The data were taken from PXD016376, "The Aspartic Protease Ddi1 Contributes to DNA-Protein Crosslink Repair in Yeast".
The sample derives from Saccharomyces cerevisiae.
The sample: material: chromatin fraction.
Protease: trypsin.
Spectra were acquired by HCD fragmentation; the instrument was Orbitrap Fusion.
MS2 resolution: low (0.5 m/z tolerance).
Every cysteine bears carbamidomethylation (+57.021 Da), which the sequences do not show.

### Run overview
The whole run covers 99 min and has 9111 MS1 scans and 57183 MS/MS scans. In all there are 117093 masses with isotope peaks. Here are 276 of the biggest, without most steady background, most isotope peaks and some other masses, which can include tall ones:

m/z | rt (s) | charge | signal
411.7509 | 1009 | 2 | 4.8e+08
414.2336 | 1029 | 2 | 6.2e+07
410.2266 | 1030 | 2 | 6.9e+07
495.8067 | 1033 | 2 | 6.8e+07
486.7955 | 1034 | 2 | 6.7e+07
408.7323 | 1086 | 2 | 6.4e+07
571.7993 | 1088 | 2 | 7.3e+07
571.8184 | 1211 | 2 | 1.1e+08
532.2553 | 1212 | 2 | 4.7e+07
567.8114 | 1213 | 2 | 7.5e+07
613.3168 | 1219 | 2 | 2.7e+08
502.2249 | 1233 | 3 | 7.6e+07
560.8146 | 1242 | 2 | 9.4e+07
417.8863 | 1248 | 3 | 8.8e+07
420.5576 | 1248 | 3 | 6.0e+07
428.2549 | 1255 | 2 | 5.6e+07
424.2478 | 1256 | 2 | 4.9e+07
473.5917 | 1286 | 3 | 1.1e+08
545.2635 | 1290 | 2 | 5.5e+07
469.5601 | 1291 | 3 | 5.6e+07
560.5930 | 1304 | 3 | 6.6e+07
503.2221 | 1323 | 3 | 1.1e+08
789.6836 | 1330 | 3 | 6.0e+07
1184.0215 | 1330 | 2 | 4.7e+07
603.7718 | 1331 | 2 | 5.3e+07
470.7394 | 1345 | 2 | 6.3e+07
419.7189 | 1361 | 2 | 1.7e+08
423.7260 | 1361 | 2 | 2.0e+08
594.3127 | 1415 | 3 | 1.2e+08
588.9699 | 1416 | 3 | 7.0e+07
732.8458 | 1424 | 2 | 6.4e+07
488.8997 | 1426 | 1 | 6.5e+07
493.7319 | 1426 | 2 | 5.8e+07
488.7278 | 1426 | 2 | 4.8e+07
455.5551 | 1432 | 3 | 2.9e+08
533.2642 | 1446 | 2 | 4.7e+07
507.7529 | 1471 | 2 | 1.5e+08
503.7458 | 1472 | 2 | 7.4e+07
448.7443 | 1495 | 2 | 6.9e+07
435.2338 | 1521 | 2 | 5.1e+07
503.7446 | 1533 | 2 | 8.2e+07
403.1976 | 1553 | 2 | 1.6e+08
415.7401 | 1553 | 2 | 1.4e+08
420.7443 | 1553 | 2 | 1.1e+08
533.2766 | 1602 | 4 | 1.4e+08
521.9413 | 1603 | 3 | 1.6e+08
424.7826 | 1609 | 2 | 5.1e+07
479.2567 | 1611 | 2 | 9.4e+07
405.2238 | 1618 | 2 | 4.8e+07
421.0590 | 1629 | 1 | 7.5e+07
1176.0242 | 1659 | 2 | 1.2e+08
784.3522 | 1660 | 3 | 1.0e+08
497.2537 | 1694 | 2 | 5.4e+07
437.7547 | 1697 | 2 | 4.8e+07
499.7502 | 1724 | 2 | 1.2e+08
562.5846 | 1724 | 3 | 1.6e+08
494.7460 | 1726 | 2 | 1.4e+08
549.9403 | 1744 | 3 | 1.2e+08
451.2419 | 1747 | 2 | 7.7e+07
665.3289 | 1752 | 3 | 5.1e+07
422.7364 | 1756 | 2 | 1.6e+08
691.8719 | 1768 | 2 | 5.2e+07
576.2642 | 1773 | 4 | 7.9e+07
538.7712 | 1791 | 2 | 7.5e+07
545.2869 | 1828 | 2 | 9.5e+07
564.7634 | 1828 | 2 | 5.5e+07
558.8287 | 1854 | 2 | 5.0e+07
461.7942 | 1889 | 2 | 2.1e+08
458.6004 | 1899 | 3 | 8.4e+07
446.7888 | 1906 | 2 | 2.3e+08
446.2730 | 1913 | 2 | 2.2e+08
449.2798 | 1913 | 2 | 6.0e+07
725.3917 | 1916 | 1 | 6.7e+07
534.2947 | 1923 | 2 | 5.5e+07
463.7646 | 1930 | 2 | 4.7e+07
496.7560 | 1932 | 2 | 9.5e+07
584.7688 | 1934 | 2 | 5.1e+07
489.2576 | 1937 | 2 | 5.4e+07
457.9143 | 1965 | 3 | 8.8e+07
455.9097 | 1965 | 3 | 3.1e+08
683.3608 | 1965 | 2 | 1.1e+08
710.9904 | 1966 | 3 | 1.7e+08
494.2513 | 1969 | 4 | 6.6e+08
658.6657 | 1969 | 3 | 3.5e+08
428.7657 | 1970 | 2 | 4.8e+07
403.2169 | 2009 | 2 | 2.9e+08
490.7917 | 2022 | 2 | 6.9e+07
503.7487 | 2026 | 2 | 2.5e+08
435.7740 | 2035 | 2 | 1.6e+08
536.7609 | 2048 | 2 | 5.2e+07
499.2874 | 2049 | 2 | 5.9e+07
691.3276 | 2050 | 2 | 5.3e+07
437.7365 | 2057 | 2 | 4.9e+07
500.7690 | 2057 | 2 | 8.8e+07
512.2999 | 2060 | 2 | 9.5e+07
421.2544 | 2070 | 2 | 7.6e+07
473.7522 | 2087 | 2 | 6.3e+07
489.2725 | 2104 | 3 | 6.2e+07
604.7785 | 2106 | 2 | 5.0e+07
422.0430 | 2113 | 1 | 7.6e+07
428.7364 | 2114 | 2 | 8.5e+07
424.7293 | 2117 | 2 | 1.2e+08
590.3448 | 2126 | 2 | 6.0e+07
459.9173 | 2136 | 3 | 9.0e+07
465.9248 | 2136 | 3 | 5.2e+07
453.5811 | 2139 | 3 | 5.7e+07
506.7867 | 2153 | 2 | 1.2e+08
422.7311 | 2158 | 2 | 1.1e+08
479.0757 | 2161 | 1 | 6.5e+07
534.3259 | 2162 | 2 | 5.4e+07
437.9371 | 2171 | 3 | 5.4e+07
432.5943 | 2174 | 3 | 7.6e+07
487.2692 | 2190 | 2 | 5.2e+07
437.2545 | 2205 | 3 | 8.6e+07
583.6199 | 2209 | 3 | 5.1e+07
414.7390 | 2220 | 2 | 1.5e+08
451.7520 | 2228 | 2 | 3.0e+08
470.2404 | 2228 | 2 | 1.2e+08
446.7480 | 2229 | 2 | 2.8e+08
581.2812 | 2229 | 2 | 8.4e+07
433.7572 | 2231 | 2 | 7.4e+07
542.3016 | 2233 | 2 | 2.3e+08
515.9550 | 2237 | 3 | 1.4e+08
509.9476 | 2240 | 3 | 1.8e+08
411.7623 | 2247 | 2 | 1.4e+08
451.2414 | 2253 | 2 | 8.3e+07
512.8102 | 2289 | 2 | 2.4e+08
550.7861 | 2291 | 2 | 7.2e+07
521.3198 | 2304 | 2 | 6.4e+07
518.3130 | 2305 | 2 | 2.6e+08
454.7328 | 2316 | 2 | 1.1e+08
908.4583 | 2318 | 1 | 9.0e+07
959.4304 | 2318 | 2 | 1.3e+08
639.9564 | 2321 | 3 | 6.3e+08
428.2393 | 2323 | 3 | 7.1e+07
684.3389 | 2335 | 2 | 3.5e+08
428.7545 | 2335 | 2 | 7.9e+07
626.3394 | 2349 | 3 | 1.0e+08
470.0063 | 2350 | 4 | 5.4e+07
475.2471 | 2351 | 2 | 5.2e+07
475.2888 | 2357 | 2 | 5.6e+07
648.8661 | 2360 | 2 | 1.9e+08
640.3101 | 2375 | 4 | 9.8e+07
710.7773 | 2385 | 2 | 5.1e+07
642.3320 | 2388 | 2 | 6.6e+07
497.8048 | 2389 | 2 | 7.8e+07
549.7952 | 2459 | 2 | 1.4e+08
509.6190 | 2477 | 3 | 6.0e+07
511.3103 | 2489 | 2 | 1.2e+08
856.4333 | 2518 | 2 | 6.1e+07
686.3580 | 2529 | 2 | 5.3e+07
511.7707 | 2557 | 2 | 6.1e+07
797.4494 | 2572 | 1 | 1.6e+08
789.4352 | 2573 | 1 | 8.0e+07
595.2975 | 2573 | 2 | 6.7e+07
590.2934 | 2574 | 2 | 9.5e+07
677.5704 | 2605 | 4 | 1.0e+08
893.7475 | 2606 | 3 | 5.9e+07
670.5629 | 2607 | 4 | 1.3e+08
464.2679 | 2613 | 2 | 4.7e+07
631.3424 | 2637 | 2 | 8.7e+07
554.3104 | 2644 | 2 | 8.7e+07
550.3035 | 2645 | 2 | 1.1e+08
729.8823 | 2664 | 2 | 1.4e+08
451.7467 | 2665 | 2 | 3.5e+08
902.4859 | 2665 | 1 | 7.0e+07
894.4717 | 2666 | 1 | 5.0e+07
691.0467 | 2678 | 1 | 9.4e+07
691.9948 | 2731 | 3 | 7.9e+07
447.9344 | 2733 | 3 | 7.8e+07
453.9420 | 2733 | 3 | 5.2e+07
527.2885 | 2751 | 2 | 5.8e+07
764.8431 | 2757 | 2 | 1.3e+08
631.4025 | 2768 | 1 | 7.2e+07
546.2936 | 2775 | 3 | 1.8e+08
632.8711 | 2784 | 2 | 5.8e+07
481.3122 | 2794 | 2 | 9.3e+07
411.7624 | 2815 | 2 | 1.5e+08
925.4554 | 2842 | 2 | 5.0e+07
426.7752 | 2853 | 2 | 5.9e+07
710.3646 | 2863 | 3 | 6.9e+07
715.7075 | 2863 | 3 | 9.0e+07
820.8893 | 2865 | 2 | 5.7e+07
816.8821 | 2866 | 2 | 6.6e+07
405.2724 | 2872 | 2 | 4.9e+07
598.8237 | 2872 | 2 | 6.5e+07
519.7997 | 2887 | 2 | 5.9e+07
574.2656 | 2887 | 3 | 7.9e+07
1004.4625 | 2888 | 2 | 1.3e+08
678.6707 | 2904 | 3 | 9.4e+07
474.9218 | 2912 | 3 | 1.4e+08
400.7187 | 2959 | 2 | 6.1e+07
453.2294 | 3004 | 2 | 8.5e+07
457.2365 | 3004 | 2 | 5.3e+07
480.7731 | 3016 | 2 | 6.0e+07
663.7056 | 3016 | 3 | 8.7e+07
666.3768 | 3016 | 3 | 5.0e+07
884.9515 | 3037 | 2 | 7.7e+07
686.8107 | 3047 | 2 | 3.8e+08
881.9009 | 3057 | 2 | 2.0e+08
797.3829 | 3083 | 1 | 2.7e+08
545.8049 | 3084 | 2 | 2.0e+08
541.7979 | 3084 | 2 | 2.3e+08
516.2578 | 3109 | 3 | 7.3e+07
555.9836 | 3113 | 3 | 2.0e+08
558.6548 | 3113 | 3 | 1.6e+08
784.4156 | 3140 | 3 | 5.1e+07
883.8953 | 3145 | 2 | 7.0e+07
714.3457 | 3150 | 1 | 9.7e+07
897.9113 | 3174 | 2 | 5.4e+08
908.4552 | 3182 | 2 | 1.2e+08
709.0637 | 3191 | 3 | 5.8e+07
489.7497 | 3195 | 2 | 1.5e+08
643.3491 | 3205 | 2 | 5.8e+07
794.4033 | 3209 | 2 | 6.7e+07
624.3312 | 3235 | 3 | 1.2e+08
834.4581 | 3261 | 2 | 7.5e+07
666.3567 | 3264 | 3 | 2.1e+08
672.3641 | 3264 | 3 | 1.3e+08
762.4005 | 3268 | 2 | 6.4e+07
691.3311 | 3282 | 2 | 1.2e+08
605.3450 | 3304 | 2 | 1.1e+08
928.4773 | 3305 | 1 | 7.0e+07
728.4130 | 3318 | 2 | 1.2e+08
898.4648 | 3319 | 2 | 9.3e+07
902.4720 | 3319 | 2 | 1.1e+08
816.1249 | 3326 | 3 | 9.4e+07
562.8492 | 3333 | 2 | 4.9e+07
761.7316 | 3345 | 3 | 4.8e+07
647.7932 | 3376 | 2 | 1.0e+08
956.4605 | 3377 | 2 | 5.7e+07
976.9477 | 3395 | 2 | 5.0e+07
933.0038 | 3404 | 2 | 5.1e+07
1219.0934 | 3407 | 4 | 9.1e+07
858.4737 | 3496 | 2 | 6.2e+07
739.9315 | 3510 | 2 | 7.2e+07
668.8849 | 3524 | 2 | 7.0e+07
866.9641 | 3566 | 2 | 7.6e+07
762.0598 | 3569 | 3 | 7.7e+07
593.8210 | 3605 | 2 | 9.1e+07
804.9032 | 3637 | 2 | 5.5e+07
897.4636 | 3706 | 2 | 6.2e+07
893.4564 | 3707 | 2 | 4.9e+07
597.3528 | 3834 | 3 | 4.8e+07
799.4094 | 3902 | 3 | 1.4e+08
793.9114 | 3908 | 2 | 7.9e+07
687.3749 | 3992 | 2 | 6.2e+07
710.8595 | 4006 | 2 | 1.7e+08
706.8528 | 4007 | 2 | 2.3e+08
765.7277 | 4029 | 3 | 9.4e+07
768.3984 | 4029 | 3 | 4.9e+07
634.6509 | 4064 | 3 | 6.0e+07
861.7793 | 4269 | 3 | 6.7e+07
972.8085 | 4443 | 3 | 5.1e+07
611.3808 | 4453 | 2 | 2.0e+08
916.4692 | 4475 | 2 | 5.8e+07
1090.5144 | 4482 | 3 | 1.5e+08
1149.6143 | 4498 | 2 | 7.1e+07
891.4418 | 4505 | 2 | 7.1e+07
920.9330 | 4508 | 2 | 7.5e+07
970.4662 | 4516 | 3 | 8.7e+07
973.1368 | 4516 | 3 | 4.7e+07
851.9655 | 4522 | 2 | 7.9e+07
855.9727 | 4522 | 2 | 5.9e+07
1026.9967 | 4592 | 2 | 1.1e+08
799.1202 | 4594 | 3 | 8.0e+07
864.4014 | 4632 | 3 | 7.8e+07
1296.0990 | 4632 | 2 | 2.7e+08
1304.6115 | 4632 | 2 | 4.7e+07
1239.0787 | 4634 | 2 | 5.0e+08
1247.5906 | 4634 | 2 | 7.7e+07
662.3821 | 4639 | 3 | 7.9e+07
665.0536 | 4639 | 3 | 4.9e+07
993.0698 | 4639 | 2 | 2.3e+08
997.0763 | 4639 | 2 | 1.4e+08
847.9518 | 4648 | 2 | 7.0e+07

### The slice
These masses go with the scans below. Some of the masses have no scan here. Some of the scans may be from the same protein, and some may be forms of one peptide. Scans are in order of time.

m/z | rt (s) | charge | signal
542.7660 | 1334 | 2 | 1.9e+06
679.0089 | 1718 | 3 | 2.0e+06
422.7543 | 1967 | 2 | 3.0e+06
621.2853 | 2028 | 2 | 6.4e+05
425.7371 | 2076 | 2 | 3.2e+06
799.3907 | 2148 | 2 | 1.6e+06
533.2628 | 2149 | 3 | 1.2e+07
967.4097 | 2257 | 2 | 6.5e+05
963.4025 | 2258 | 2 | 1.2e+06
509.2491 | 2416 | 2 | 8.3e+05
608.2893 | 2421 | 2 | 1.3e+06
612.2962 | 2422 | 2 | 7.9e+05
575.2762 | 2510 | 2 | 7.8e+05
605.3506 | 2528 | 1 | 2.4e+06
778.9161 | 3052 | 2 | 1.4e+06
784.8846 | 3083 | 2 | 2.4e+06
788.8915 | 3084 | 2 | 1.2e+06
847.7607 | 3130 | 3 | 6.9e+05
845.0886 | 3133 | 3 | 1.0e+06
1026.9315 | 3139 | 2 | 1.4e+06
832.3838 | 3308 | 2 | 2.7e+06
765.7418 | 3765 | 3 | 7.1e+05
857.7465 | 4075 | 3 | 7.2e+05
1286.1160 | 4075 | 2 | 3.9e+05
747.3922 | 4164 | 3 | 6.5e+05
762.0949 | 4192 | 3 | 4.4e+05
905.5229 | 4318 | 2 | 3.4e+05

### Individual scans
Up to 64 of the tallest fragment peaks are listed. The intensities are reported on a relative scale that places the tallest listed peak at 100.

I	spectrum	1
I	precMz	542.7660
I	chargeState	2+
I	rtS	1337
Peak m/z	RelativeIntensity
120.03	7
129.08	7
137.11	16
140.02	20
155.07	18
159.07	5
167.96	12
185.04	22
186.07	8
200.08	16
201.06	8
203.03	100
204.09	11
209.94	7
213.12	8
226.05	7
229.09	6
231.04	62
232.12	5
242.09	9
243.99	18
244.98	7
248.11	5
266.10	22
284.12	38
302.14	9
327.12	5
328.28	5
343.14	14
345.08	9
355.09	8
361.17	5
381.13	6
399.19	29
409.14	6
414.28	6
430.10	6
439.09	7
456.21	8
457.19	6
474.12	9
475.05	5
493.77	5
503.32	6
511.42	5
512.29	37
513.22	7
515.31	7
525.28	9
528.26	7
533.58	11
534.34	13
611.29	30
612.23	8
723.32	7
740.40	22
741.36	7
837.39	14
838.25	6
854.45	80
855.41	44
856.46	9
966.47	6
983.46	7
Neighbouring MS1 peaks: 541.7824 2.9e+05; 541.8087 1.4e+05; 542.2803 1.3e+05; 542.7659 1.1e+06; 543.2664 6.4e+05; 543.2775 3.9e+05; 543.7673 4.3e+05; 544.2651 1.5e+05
Rank 1: TENEVLDEK(+8.01) [confident]
Protein: Ribosome biogenesis protein MAK21 (MAK21, Q12176)
Explained peaks:
137.11 y1-H2O+
155.07 y1+
203.03 a2+
213.12 b2-H2O+
231.04 b2+
266.10 y2-H2O+
284.12 y2+
327.12 b3-H2O+
345.08 b3+
381.13 y3-H2O+
399.19 y3+
456.21 b4-H2O+
474.12 b4+
512.29 y4+
513.22 y4+ isotope
533.58 p-H2O++
611.29 y5+
612.23 y5+ isotope
723.32 y6-NH3+
740.40 y6+
741.36 y6+ isotope
837.39 y7-NH3+
838.25 y7-NH3+ isotope
854.45 y7+
855.41 y7+ isotope
966.47 y8-NH3+
983.46 y8+

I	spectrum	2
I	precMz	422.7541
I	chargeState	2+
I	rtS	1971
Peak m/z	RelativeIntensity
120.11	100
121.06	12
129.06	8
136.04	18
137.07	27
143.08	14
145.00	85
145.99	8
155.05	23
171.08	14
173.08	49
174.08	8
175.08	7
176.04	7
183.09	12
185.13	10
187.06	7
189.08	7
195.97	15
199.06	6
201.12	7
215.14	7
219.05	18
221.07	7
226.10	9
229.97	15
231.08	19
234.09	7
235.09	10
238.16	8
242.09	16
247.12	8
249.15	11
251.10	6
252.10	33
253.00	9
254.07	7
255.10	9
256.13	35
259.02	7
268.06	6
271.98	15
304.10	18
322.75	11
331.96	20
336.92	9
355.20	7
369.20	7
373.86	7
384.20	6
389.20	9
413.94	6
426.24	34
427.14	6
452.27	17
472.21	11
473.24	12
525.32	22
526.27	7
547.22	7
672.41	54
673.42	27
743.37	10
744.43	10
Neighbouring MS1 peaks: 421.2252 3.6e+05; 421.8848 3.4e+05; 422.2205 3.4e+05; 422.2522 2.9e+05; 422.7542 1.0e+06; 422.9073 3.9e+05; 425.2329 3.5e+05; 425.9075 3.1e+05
Rank 1: TAFVGITK(+8.01) [confident]
Protein: Glycine cleavage system H protein, mitochondrial (GCV3, P39726)
Explained peaks:
120.11 imm F
137.07 y1-H2O+
145.00 a2+
155.05 y1+ or b2-H2O+
173.08 b2+
238.16 y2-H2O+
256.13 y2+
336.92 y6++
369.20 y3+
426.24 y4+
427.14 y4+ isotope
525.32 y5+
526.27 y5+ isotope
672.41 y6+
673.42 y6+ isotope
743.37 y7+

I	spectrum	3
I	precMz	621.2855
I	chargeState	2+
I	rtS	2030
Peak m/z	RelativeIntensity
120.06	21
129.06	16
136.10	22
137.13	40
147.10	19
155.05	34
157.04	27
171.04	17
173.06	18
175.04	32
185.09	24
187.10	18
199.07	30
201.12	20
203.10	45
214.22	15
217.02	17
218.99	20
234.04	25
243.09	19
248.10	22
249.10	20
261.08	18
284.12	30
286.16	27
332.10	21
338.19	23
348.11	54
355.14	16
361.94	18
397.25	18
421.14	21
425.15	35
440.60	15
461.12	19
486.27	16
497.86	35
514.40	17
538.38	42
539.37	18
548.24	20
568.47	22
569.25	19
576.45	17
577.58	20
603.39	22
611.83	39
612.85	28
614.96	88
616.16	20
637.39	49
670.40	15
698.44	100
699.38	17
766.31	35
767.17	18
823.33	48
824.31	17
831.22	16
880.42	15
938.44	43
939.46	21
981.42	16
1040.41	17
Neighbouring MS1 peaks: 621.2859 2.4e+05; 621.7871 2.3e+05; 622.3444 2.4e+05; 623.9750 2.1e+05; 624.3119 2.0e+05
Rank 1: SDTDGEVISYR [confident]
Protein: Non-structural maintenance of chromosome element 3 (NSE3, Q05541)
Explained peaks:
136.10 imm Y
157.04 y1-H2O+
175.04 a2+ or y1+
185.09 b2-H2O+
203.10 b2+
286.16 b3-H2O+
338.19 y2+
425.15 y3+
538.38 y4+
539.37 y4+ isotope
637.39 y5+
766.31 y6+
767.17 y6+ isotope
823.33 y7+
824.31 y7+ isotope
938.44 y8+
939.46 y8+ isotope

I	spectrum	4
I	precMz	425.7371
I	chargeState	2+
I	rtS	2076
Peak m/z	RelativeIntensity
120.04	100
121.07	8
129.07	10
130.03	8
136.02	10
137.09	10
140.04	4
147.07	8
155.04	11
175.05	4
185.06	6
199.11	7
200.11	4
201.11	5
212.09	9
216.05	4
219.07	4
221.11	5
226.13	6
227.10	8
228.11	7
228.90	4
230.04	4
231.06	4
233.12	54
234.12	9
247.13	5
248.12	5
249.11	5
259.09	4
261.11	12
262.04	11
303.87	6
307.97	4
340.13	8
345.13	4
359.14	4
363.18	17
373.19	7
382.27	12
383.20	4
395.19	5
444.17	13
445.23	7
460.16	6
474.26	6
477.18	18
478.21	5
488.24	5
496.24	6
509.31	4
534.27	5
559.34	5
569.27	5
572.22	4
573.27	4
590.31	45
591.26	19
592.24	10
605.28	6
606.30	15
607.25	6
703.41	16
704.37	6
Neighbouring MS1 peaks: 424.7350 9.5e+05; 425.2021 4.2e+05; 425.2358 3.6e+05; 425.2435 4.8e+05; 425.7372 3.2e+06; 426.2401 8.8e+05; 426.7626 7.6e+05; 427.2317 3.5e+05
Rank 1: FLINTDK [confident]
Protein: Ribosome biogenesis protein MAK21 (MAK21, Q12176)
Explained peaks:
129.07 y1-H2O+
147.07 y1+
233.12 a2+
261.11 b2+
345.13 y3-H2O+
363.18 y3+
477.18 y4+
478.21 y4+ isotope
488.24 b4+
590.31 y5+
591.26 y5+ isotope
703.41 y6+
704.37 b6+

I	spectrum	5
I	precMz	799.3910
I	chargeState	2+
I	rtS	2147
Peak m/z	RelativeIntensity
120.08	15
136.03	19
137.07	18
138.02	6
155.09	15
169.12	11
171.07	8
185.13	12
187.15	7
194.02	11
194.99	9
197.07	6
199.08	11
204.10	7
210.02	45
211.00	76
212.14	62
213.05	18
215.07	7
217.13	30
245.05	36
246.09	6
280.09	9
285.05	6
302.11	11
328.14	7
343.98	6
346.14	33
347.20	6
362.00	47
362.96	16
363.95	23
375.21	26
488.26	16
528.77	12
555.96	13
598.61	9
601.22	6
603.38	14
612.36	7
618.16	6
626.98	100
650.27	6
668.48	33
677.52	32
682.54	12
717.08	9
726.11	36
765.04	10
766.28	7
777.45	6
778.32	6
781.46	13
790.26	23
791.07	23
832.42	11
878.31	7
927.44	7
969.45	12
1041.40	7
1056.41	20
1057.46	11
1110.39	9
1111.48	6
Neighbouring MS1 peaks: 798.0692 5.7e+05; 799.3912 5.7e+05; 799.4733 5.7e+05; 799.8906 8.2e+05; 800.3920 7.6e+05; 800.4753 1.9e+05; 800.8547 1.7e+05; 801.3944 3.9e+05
Rank 1: FPTPVSHNDDLYGK(+8.01) [confident]
Protein: Large ribosomal subunit protein uL1A (RPL1A, P0CX43)
Explained peaks:
136.03 imm Y
155.09 y1+
194.02 y2-H2O+
212.14 y2+
217.13 a2+
245.05 b2+
328.14 b3-H2O+
346.14 b3+
375.21 y3+
488.26 y4+
528.77 y9++
555.96 b10++
601.22 a6+
603.38 y5+
626.98 y11++
668.48 y12-H2O++
677.52 y12++
726.11 y13++
790.26 p-H2O++
832.42 y7+
969.45 y8+
1056.41 y9+
1057.46 y9+ isotope
1110.39 b10+
1111.48 b10+ isotope

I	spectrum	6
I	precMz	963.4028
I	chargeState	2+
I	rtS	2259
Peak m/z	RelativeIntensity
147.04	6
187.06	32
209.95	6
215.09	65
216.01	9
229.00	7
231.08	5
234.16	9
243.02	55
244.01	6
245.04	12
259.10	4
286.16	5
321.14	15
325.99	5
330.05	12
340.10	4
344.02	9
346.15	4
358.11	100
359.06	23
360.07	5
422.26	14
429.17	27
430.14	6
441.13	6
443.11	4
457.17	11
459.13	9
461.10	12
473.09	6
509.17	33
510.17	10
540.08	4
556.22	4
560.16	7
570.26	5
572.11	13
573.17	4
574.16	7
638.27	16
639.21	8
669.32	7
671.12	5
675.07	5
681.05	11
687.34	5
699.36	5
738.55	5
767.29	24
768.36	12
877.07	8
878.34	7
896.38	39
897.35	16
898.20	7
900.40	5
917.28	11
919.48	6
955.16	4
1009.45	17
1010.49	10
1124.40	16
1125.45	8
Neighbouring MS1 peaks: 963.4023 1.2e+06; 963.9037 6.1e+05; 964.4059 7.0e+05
Rank 1: LEDVDDDDIEEESTSSK [confident]
Protein: Ribosome biogenesis protein MAK21 (MAK21, Q12176)
Explained peaks:
147.04 y1+
215.09 a2+
234.16 y2+
243.02 b2+
321.14 y3+
330.05 a3+
340.10 b3-H2O+
358.11 b3+
359.06 b3+ isotope
422.26 y4+
429.17 a4+
457.17 b4+
509.17 y5+
510.17 y5+ isotope
572.11 b5+
573.17 b5+ isotope
638.27 y6+
639.21 y6+ isotope
669.32 b6-H2O+
687.34 b6+
767.29 y7+
768.36 y7+ isotope
878.34 y8-H2O+
896.38 y8+
897.35 y8+ isotope
917.28 b8+
1009.45 y9+
1010.49 y9+ isotope
1124.40 y10+
1125.45 y10+ isotope

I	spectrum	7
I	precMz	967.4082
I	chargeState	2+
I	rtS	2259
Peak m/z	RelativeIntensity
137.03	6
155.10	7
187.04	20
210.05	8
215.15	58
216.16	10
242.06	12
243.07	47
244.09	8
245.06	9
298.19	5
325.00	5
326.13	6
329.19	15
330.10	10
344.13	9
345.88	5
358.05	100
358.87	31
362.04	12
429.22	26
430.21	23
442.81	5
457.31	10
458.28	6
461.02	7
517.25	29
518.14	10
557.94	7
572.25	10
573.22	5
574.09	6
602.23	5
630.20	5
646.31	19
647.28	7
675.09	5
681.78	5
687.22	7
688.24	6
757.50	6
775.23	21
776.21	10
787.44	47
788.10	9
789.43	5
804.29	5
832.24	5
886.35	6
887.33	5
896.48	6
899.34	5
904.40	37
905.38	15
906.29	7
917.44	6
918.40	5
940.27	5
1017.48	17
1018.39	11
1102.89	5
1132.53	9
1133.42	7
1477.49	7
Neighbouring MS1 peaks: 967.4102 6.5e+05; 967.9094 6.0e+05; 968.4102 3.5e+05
Against scan 6, this peptide measures about 8.01 Da heavier. Recurring here: that scan's b2+, b3+, b4+, b5+, b6+ and b8+. Moved by the same mass: that scan's y1+ to 155.10, y2+ to 242.06, y3+ to 329.19, y4+ to 430.21, y5+ to 517.25.
Rank 1: LEDVDDDDIEEESTSSK(+8.01) [confident]
Protein: Ribosome biogenesis protein MAK21 (MAK21, Q12176)
Explained peaks:
137.03 y1-H2O+
155.10 y1+
215.15 a2+
242.06 y2+
243.07 b2+
329.19 y3+
358.05 b3+
358.87 b3+ isotope
429.22 a4+
430.21 y4+
457.31 b4+
517.25 y5+
518.14 y5+ isotope
572.25 b5+
573.22 b5+ isotope
646.31 y6+
647.28 y6+ isotope
681.78 y12++
687.22 b6+
775.23 y7+
776.21 y7+ isotope
886.35 y8-H2O+
899.34 b8-H2O+
904.40 y8+
905.38 y8+ isotope
917.44 b8+
1017.48 y9+
1018.39 y9+ isotope
1132.53 y10+
1133.42 y10+ isotope
1477.49 y13+

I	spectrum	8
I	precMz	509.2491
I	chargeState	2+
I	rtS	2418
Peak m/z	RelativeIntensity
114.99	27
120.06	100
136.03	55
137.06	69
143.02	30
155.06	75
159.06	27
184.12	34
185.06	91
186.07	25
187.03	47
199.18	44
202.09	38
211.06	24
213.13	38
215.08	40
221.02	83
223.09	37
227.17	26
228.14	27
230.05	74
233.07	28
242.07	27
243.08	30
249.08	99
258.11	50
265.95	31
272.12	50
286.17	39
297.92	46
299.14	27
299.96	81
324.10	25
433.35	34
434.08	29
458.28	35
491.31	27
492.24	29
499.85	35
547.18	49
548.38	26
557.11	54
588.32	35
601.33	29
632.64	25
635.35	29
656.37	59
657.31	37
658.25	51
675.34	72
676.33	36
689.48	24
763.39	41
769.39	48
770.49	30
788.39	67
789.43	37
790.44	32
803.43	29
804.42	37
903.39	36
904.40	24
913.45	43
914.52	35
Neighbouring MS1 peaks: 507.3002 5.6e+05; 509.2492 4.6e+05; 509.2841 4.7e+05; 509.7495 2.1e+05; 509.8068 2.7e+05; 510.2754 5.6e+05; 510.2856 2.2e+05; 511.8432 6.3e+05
Rank 1: NDLQNFMK(+8.01) [confident]
Protein: Ribosome biogenesis protein MAK21 (MAK21, Q12176)
Explained peaks:
120.06 imm F
137.06 y1-H2O+
155.06 y1+
202.09 a2+
230.05 b2+
286.17 y2+
433.35 y3+
547.18 y4+
675.34 y5+
676.33 y5+ isotope
788.39 y6+
789.43 y6+ isotope
903.39 y7+
904.40 y7+ isotope

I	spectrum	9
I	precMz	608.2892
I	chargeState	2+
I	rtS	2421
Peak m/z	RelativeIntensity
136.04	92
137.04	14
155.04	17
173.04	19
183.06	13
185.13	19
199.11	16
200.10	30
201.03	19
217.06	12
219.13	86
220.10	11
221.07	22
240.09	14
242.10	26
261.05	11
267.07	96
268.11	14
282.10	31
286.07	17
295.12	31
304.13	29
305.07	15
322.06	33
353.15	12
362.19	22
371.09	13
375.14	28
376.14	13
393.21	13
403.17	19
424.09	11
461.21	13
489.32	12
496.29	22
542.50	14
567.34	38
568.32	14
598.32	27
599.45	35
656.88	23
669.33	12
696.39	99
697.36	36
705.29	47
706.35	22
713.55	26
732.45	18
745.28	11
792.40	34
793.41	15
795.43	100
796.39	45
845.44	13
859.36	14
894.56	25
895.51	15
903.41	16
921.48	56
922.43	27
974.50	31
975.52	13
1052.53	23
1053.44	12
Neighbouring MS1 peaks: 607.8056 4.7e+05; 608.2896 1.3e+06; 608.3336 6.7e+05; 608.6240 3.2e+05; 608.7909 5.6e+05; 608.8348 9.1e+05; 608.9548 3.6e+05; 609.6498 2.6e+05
Rank 1: YMESPFVNTK [confident]
Protein: Partitioning protein REP1 (REP1, P03871)
Explained peaks:
267.07 a2+
295.12 b2+
362.19 y3+
424.09 b3+
461.21 y4+ or y8++
599.45 p-H2O++
705.29 y6+
706.35 y6+ isotope
792.40 y7+
793.41 y7+ isotope
921.48 y8+
922.43 y8+ isotope
1052.53 y9+
1053.44 y9+ isotope

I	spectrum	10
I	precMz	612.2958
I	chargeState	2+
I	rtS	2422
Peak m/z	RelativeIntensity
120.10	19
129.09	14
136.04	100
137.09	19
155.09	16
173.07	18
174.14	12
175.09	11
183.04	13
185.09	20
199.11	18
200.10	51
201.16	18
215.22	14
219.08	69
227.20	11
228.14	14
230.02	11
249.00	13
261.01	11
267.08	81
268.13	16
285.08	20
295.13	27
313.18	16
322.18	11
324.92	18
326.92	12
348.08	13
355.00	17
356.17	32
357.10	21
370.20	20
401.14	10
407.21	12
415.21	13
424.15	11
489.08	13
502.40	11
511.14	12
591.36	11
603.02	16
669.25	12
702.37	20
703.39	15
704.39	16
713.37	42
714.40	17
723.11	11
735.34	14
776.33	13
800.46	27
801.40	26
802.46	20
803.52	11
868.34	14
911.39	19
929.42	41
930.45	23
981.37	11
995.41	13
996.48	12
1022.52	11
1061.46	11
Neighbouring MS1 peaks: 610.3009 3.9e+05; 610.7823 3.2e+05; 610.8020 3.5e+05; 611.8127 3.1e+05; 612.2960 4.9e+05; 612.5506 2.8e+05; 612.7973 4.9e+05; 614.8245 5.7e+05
Against scan 9, this peptide measures about 8.01 Da heavier. Recurring here: that scan's b2+ and b3+. Shifted by that mass: that scan's y3+ to 370.20, y6+ to 713.37, y7+ to 800.46, y8+ to 929.42.
Rank 1: YMESPFVNTK(+8.01) [confident]
Protein: Partitioning protein REP1 (REP1, P03871)
Explained peaks:
120.10 imm F
155.09 y1+
267.08 a2+
295.13 b2+
370.20 y3+
424.15 b3+
511.14 b4+
713.37 y6+
714.40 y6+ isotope
800.46 y7+
929.42 y8+
930.45 y8+ isotope

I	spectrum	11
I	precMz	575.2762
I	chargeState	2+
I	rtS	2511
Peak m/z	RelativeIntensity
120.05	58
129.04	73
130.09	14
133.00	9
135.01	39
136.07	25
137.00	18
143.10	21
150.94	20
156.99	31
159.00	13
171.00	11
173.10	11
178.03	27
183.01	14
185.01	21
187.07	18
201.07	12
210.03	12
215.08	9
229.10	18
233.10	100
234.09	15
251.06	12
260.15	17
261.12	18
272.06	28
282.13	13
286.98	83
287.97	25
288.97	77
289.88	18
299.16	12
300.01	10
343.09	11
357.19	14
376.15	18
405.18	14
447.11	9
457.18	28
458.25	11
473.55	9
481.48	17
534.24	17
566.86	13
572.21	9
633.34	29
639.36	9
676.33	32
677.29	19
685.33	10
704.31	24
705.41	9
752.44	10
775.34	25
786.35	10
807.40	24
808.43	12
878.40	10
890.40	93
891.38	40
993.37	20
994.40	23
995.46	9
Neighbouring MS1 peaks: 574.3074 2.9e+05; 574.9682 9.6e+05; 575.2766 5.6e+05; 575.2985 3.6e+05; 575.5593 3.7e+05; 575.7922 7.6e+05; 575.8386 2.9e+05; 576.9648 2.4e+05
Rank 1: GVDAMSVDDLK [confident]
Protein: Large ribosomal subunit protein uL1A (RPL1A, P0CX43)
Explained peaks:
129.04 a2+
156.99 b2+
260.15 y2+
272.06 b3+
343.09 b4+
357.19 y3-H2O+
676.33 y6+
775.34 b8+
807.40 y7+
808.43 y7+ isotope
878.40 y8+
890.40 b9+
891.38 b9+ isotope
993.37 y9+

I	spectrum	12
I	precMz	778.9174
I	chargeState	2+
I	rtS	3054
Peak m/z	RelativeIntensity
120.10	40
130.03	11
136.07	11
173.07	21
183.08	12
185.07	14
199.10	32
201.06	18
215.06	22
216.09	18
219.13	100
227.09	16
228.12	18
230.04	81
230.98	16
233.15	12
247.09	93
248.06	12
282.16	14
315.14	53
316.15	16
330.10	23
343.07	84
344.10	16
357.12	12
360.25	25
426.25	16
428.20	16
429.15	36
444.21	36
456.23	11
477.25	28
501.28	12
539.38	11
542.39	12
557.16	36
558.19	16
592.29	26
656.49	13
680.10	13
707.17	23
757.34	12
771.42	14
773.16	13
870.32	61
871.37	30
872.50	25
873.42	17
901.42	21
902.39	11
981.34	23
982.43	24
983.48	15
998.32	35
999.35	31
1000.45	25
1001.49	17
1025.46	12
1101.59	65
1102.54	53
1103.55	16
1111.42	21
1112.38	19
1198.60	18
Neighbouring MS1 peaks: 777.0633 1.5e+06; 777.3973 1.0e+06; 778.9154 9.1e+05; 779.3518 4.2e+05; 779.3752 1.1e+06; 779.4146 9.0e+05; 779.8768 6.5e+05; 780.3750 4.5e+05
Rank 1: DGGLITQTTIISSDK(+8.01) [confident]
Protein: Ribosome biogenesis protein MAK21 (MAK21, Q12176)
Explained peaks:
173.07 b2+
230.04 b3+
315.14 a4+
343.07 b4+
357.12 y3+
428.20 a5+
444.21 y4+
456.23 b5+
557.16 y5+ or b6+
771.42 y7+
870.32 b9-NH3+
871.37 b9-NH3+ isotope
982.43 b10-H2O+ or y9-H2O+
1101.59 y10+
1102.54 y10+ isotope

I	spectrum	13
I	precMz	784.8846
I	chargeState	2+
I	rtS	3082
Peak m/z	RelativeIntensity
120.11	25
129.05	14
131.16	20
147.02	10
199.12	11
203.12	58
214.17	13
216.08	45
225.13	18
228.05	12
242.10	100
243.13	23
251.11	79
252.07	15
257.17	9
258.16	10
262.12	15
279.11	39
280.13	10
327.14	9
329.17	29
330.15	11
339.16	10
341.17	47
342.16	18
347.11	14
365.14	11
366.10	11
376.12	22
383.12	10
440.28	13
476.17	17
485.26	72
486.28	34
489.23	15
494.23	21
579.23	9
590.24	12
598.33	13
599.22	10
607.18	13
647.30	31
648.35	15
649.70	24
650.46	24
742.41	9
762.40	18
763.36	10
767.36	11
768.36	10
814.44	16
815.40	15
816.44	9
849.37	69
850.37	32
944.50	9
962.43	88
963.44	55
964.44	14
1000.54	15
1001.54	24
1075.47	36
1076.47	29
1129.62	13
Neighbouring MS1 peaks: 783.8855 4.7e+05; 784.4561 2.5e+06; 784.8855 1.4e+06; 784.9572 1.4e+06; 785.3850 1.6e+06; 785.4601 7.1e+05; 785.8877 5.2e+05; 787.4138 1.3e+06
Rank 1: FMSQILSDGTLNDK [confident]
Protein: Ribosome biogenesis protein MAK21 (MAK21, Q12176)
Explained peaks:
129.05 y1-H2O+
147.02 y1+
251.11 a2+
262.12 y2+
279.11 b2+
366.10 b3+
376.12 y3+
476.17 b4-H2O+
489.23 y4+
494.23 b4+
579.23 a5+
590.24 y5+ or b5-NH3+
607.18 b5+
647.30 y6+
648.35 y6+ isotope
762.40 y7+
763.36 y7+ isotope
849.37 y8+
850.37 y8+ isotope
962.43 y9+
963.44 y9+ isotope
1075.47 y10+
1076.47 y10+ isotope

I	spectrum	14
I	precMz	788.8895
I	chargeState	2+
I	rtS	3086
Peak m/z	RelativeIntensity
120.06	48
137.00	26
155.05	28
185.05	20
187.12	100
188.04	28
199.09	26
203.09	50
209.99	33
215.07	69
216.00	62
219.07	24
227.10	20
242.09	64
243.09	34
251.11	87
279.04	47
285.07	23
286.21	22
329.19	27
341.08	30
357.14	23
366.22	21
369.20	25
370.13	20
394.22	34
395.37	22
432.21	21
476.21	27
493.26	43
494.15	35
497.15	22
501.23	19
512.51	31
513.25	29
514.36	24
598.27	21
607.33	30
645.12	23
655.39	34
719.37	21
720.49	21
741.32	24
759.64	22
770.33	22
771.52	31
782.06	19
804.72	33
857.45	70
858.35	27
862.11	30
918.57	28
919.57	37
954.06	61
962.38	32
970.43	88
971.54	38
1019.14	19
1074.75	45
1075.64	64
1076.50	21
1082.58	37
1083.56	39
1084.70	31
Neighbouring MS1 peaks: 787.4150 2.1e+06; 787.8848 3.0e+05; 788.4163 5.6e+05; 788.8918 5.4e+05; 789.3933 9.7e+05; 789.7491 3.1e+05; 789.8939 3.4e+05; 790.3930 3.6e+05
Compared with scan 13, the neutral mass is about 8.01 Da heavier. The peaks in common include scan 13's b2+ and b5+. Shifted by that mass: scan 13's y1+ to 155.05, y4+ to 497.15, y6+ to 655.39, y7+ to 770.33, y8+ to 857.45.
Rank 1: FMSQILSDGTLNDK(+8.01) [confident]
Protein: Ribosome biogenesis protein MAK21 (MAK21, Q12176)
Explained peaks:
137.00 y1-H2O+
155.05 y1+
251.11 a2+
279.04 b2+
366.22 b3+ or y3-H2O+
476.21 b4-H2O+
497.15 y4+
598.27 y5+
607.33 b5+
655.39 y6+
720.49 b6+
770.33 y7+
857.45 y8+
858.35 y8+ isotope
970.43 y9+
971.54 y9+ isotope
1083.56 y10+
1084.70 y10+ isotope

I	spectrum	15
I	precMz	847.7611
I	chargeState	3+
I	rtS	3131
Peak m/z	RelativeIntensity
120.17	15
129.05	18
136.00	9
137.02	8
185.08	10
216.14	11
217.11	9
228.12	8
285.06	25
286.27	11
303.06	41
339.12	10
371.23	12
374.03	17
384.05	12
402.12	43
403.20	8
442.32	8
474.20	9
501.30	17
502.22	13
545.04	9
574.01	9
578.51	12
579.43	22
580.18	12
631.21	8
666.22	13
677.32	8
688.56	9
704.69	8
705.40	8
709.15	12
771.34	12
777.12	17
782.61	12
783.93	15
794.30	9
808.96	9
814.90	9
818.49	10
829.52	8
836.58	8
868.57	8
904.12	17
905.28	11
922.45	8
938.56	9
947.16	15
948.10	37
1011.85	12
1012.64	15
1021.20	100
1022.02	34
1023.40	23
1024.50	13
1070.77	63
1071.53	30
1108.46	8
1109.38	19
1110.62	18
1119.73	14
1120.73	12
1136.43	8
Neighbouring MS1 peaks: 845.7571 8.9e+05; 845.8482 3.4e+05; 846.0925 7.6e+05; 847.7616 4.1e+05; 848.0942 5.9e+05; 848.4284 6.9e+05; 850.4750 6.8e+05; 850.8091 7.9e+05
Rank 1: SSQVVFSATELQQLTQQSHATDK(+8.01) [confident]
Protein: Chromatin structure-remodeling complex protein RSC14 (LDB7, P38210)
Explained peaks:
285.06 b3-H2O+
303.06 b3+
371.23 y3+
402.12 b4+
403.20 b4+ isotope
442.32 y4+
501.30 b5+
631.21 b6-NH3+
666.22 y6+
794.30 y7+
808.96 y14-H2O++
868.57 y15++
904.12 y16++
922.45 y8+
938.56 b17++ or y17-H2O++
1021.20 y18++
1023.40 y9+
1024.50 y9+ isotope
1070.77 y19++
1136.43 y10+ or b21++

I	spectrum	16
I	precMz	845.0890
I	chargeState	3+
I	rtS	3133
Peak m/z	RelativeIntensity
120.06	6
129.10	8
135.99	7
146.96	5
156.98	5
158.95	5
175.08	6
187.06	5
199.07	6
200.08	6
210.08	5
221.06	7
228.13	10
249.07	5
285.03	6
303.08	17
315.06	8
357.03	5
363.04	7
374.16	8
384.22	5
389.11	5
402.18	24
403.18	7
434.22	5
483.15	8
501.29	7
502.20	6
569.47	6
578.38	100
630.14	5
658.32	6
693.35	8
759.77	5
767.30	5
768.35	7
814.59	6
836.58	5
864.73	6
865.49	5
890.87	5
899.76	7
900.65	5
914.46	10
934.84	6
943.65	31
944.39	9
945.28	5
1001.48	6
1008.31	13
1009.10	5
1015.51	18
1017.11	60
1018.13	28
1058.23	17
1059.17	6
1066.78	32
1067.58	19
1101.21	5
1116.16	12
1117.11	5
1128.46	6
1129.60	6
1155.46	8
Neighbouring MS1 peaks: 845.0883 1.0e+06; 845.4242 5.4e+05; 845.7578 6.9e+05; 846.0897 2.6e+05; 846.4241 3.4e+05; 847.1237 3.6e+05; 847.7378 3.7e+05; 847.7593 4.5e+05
Compared with scan 15, the neutral mass is about 8.02 Da lighter. Recurring here: scan 15's b3+, b4+ and b5+. Shifted by that mass, divided by the ion's charge: scan 15's y4+ to 434.22, y6+ to 658.32, y8+ to 914.46, y9+ to 1015.51, y18++ to 1017.11.
Rank 1: SSQVVFSATELQQLTQQSHATDK [confident]
Protein: Chromatin structure-remodeling complex protein RSC14 (LDB7, P38210)
Explained peaks:
120.06 imm F
129.10 y1-H2O+
175.08 b2+
303.08 b3+
374.16 a4+
384.22 b4-H2O+
402.18 b4+
403.18 b4+ isotope
434.22 y4+
501.29 b5+
658.32 y6+
768.35 y7-H2O+
914.46 y8+
943.65 y17++
1015.51 y9+
1017.11 y18++
1058.23 y19-NH3++
1066.78 y19++
1116.16 y20++

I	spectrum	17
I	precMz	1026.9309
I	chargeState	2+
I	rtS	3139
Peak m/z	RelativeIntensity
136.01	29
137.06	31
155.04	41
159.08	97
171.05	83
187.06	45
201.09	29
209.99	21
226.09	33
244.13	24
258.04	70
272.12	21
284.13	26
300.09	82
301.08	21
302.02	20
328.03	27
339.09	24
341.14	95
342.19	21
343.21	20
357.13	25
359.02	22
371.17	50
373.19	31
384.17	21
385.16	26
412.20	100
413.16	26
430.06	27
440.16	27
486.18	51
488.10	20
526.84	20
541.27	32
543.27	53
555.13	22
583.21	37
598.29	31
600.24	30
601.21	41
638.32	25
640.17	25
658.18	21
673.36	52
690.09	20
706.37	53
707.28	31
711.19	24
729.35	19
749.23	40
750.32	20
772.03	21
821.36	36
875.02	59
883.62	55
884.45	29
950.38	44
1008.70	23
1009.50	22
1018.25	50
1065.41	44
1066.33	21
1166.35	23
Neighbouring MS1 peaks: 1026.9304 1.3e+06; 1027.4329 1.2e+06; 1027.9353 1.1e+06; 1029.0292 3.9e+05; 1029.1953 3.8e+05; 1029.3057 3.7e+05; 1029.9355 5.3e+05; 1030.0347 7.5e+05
Rank 1: LGEADDGAGTTDEDYMAWK(+8.01) [confident]
Protein: NADPH--cytochrome P450 reductase (NCP1, P16603)
Explained peaks:
136.01 imm Y
137.06 y1-H2O+
155.04 y1+
159.08 imm W
171.05 b2+
272.12 a3+
300.09 b3+
341.14 y2+
371.17 b4+
412.20 y3+
413.16 y3+ isotope
486.18 b5+
543.27 y4+
583.21 b6-H2O+
601.21 b6+
640.17 b7-H2O+
658.18 b7+
706.37 y5+
707.28 y5+ isotope
711.19 b8-H2O+
729.35 b8+
821.36 y6+
950.38 y7+
1018.25 p-H2O++
1065.41 y8+
1066.33 y8+ isotope
1166.35 y9+

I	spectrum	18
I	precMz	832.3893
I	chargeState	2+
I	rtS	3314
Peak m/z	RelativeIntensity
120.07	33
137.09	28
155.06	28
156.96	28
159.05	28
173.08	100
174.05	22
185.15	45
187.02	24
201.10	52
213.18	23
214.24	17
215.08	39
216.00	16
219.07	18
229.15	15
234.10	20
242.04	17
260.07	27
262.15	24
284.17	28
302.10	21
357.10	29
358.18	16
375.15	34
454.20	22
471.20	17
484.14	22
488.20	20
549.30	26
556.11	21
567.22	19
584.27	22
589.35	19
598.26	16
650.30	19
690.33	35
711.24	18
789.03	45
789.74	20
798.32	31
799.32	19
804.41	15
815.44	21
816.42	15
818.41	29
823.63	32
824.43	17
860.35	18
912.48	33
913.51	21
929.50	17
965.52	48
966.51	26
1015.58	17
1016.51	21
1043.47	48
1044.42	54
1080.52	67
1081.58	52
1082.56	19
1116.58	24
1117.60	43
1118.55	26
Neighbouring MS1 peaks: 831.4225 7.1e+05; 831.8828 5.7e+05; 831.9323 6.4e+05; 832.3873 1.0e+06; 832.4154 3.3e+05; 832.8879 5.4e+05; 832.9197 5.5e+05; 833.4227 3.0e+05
Rank 1: VDSDGFMNSLNSIEK(+8.01) [confident]
Protein: Acyl-protein thioesterase 1 (YLR118C, Q12354)
Explained peaks:
120.07 imm F
137.09 y1-H2O+
155.06 y1+
187.02 a2+
215.08 b2+
284.17 y2+
302.10 b3+
484.14 y4+
598.26 y5+
711.24 y6+
798.32 y7+
799.32 y7+ isotope
823.63 p-H2O++
912.48 y8+
913.51 y8+ isotope
1043.47 y9+

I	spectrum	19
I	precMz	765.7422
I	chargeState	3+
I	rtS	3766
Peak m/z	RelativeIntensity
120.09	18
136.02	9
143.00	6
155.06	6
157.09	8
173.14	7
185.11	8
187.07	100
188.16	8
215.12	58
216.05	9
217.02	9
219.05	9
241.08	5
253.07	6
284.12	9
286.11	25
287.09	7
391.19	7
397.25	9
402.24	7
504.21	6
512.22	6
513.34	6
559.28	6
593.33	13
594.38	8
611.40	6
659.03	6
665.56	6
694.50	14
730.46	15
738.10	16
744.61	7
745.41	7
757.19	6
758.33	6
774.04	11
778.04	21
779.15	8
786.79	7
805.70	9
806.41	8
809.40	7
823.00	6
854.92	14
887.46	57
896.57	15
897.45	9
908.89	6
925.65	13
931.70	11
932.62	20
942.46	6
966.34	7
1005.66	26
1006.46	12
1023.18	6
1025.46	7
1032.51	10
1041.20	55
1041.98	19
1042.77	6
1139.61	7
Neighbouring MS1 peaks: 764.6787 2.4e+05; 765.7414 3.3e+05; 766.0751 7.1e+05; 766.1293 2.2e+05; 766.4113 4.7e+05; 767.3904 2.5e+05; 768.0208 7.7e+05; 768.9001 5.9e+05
Rank 1: TLAFAFVGHVLNTDDTPVIEK(+8.01) [confident]
Protein: Partitioning protein REP1 (REP1, P03871)
Explained peaks:
120.09 imm F
155.06 y1+
187.07 a2+
215.12 b2+
284.12 y2+
286.11 b3+
397.25 y3+
504.21 b5+
593.33 y5+
694.50 y6+ or y19+++
809.40 y7+
823.00 y15++
887.46 y16-H2O++
896.57 y16++
1005.66 y18++
1025.46 y9+
1032.51 y19-NH3++ or y19-H2O++
1041.20 y19++
1139.61 y10+

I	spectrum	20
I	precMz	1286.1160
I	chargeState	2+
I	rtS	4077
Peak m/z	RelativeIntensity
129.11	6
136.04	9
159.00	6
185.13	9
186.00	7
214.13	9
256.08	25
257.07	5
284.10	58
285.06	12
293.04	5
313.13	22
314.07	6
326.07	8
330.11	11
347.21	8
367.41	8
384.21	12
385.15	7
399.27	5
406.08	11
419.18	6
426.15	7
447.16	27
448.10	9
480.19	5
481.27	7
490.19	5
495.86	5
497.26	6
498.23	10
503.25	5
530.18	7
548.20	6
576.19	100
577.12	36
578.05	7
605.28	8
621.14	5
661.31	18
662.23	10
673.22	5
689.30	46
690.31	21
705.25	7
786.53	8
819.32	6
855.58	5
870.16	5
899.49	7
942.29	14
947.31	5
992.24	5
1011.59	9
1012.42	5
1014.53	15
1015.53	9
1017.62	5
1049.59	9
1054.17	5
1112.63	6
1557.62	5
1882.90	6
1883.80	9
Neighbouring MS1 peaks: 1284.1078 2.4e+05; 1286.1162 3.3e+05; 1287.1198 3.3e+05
Rank 1: PWYEIPLDPQVGQNDDVEELSK [probable]
Protein: Ribosome biogenesis protein MAK21 (MAK21, Q12176)
Explained peaks:
129.11 y1-H2O+
136.04 imm Y
159.00 imm W
256.08 a2+
284.10 b2+
330.11 y3-NH3+
347.21 y3+
419.18 a3+
447.16 b3+
448.10 b3+ isotope
548.20 a4+
576.19 b4+
577.12 b4+ isotope
605.28 y5+
661.31 a5+
689.30 b5+
690.31 b5+ isotope
786.53 b6+
819.32 y7+
899.49 b7+
942.29 y17++
1014.53 b8+
1015.53 b8+ isotope
1054.17 y19-H2O++
1557.62 y14+
1882.90 y17+

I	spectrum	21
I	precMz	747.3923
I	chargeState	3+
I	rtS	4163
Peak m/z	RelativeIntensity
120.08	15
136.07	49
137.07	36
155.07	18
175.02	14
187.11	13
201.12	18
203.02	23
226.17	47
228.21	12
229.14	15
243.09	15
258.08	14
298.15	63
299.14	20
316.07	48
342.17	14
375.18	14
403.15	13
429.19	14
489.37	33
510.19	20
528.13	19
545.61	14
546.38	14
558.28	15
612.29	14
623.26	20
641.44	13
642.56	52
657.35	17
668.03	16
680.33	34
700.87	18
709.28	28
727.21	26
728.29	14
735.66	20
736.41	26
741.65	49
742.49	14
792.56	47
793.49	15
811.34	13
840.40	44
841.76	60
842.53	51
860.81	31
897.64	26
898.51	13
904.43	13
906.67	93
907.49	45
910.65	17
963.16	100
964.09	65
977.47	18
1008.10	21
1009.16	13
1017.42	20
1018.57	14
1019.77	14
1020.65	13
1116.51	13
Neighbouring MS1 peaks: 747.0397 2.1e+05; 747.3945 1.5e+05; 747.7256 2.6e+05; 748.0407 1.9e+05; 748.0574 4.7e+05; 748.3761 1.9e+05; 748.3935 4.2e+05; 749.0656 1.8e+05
Rank 1: DSILEVLK(+8.01)DELHLDEQEAK(+8.01) [confident]
Protein: NADPH--cytochrome P450 reductase (NCP1, P16603)
Explained peaks:
155.07 y1+
175.02 a2+
203.02 b2+
226.17 y2+
298.15 b3-H2O+
316.07 b3+
429.19 b4+
489.37 y8++
545.61 y9++
558.28 b5+
612.29 y5+
642.56 y16+++
657.35 b6+
668.03 y11++
680.33 y17+++
700.87 b12++
709.28 y6-H2O+ or y18+++
741.65 p-H2O+++
792.56 y13++
840.40 y7+
841.76 y14++
906.67 y15++
963.16 y16++
977.47 y8+
1008.10 b17++

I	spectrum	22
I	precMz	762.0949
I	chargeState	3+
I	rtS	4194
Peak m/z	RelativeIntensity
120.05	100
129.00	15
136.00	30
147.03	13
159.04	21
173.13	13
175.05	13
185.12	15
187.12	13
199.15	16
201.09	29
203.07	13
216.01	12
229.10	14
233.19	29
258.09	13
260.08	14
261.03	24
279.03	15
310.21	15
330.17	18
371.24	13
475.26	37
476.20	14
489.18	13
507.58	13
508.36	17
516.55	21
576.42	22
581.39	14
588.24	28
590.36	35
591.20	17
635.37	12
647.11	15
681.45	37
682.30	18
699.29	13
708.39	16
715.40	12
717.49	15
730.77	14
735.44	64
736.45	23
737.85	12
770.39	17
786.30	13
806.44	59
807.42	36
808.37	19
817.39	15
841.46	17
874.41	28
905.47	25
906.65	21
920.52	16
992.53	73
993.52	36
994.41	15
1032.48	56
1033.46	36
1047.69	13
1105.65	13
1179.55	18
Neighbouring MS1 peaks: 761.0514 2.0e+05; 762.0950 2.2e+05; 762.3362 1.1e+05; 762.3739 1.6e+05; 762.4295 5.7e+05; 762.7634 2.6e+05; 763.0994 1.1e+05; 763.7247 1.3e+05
Rank 1: IINHPELSQFISVAFISQLK [confident]
Protein: Partitioning protein REP1 (REP1, P03871)
Explained peaks:
120.05 imm F
147.03 y1+
199.15 a2+
260.08 y2+
475.26 y4+
476.20 y4+ isotope
581.39 b10-H2O++
588.24 y5+
590.36 b10++
647.11 b11++
681.45 b12-H2O++
735.44 y6+
736.45 y6+ isotope
806.44 y7+
807.42 y7+ isotope
817.39 b7+
905.47 y8+
992.53 y9+
993.52 y9+ isotope
1032.48 b9+
1033.46 b9+ isotope
1105.65 y10+
1179.55 b10+

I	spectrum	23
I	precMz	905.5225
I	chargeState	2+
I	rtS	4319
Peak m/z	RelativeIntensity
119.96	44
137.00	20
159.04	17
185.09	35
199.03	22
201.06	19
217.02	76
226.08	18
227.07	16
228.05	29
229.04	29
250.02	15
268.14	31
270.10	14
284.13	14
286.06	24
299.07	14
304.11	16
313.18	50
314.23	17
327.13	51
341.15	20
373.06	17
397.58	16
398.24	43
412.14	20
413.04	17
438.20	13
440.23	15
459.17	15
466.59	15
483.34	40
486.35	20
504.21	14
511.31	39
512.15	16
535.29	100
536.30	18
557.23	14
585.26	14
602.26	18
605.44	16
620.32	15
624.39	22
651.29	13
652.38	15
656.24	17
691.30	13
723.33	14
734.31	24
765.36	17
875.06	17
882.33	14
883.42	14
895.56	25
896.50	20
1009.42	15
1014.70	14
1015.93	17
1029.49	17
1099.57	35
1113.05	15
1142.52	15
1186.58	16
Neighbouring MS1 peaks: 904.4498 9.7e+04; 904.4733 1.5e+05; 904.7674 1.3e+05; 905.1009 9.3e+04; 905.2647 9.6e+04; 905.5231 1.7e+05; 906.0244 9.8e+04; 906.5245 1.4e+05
Rank 1: IGGIVALSGFCSIPGILK(+8.01) [confident]
Protein: Acyl-protein thioesterase 1 (YLR118C, Q12354)
Explained peaks:
119.96 imm F
137.00 y1-H2O+
228.05 b3+
268.14 y2+
313.18 a4+
341.15 b4+
438.20 y4+
440.23 b5+
483.34 a6+
511.31 b6+
512.15 b6+ isotope
535.29 y5+
536.30 y5+ isotope
624.39 b7+
895.56 y8+
1099.57 y10+
1186.58 y11+

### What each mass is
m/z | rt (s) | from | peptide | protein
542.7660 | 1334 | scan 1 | TENEVLDEK(+8.01) | MAK21
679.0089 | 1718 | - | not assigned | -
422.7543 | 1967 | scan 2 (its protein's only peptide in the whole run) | TAFVGITK(+8.01) | GCV3 (rests on one peptide)
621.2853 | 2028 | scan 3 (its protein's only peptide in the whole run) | SDTDGEVISYR | NSE3 (rests on one peptide)
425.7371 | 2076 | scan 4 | FLINTDK | MAK21
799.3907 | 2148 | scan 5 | FPTPVSHNDDLYGK(+8.01) | RPL1A
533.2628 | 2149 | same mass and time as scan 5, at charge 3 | FPTPVSHNDDLYGK(+8.01) | RPL1A
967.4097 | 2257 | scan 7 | LEDVDDDDIEEESTSSK(+8.01) | MAK21
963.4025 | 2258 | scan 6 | LEDVDDDDIEEESTSSK | MAK21
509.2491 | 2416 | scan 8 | NDLQNFMK(+8.01) | MAK21
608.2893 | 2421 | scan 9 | YMESPFVNTK | REP1
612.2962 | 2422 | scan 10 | YMESPFVNTK(+8.01) | REP1
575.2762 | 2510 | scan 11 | GVDAMSVDDLK | RPL1A
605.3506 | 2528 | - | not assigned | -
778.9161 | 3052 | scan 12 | DGGLITQTTIISSDK(+8.01) | MAK21
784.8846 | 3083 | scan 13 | FMSQILSDGTLNDK | MAK21
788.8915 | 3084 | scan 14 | FMSQILSDGTLNDK(+8.01) | MAK21
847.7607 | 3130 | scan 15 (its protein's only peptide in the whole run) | SSQVVFSATELQQLTQQSHATDK(+8.01) | LDB7 (rests on one peptide)
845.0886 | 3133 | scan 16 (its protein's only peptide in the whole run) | SSQVVFSATELQQLTQQSHATDK | LDB7 (rests on one peptide)
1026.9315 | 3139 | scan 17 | LGEADDGAGTTDEDYMAWK(+8.01) | NCP1
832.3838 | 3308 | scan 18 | VDSDGFMNSLNSIEK(+8.01) | YLR118C
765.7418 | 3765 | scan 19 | TLAFAFVGHVLNTDDTPVIEK(+8.01) | REP1
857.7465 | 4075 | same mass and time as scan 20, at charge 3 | PWYEIPLDPQVGQNDDVEELSK | MAK21
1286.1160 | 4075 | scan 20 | PWYEIPLDPQVGQNDDVEELSK | MAK21
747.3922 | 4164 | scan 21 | DSILEVLK(+8.01)DELHLDEQEAK(+8.01) | NCP1
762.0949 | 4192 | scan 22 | IINHPELSQFISVAFISQLK | REP1
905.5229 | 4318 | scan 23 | IGGIVALSGFCSIPGILK(+8.01) | YLR118C

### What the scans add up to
- Scans 1, 4, 6, 7, 8, 12, 13, 14 and 20: 7 peptides of Ribosome biogenesis protein MAK21 (MAK21, Q12176). These scans cover residues 99-106, 115-131, 196-210, 218-239, 273-286, 501-507 and 544-552 of its 1025 residues.
- Scans 5 and 11: 2 peptides of Large ribosomal subunit protein uL1A (RPL1A, P0CX43). These scans cover residues 81-91 and 134-147 of its 217 residues.
- Scans 9, 10, 19 and 22: 3 peptides of Partitioning protein REP1 (REP1, P03871). These scans cover residues 48-68, 86-105 and 137-146 of its 373 residues.
- Scans 17 and 21: 2 peptides of NADPH--cytochrome P450 reductase (NCP1, P16603). These scans cover residues 182-219 of its 691 residues.
- Scans 18 and 23: 2 peptides of Acyl-protein thioesterase 1 (YLR118C, Q12354). These scans cover residues 84-98 and 136-153 of its 227 residues.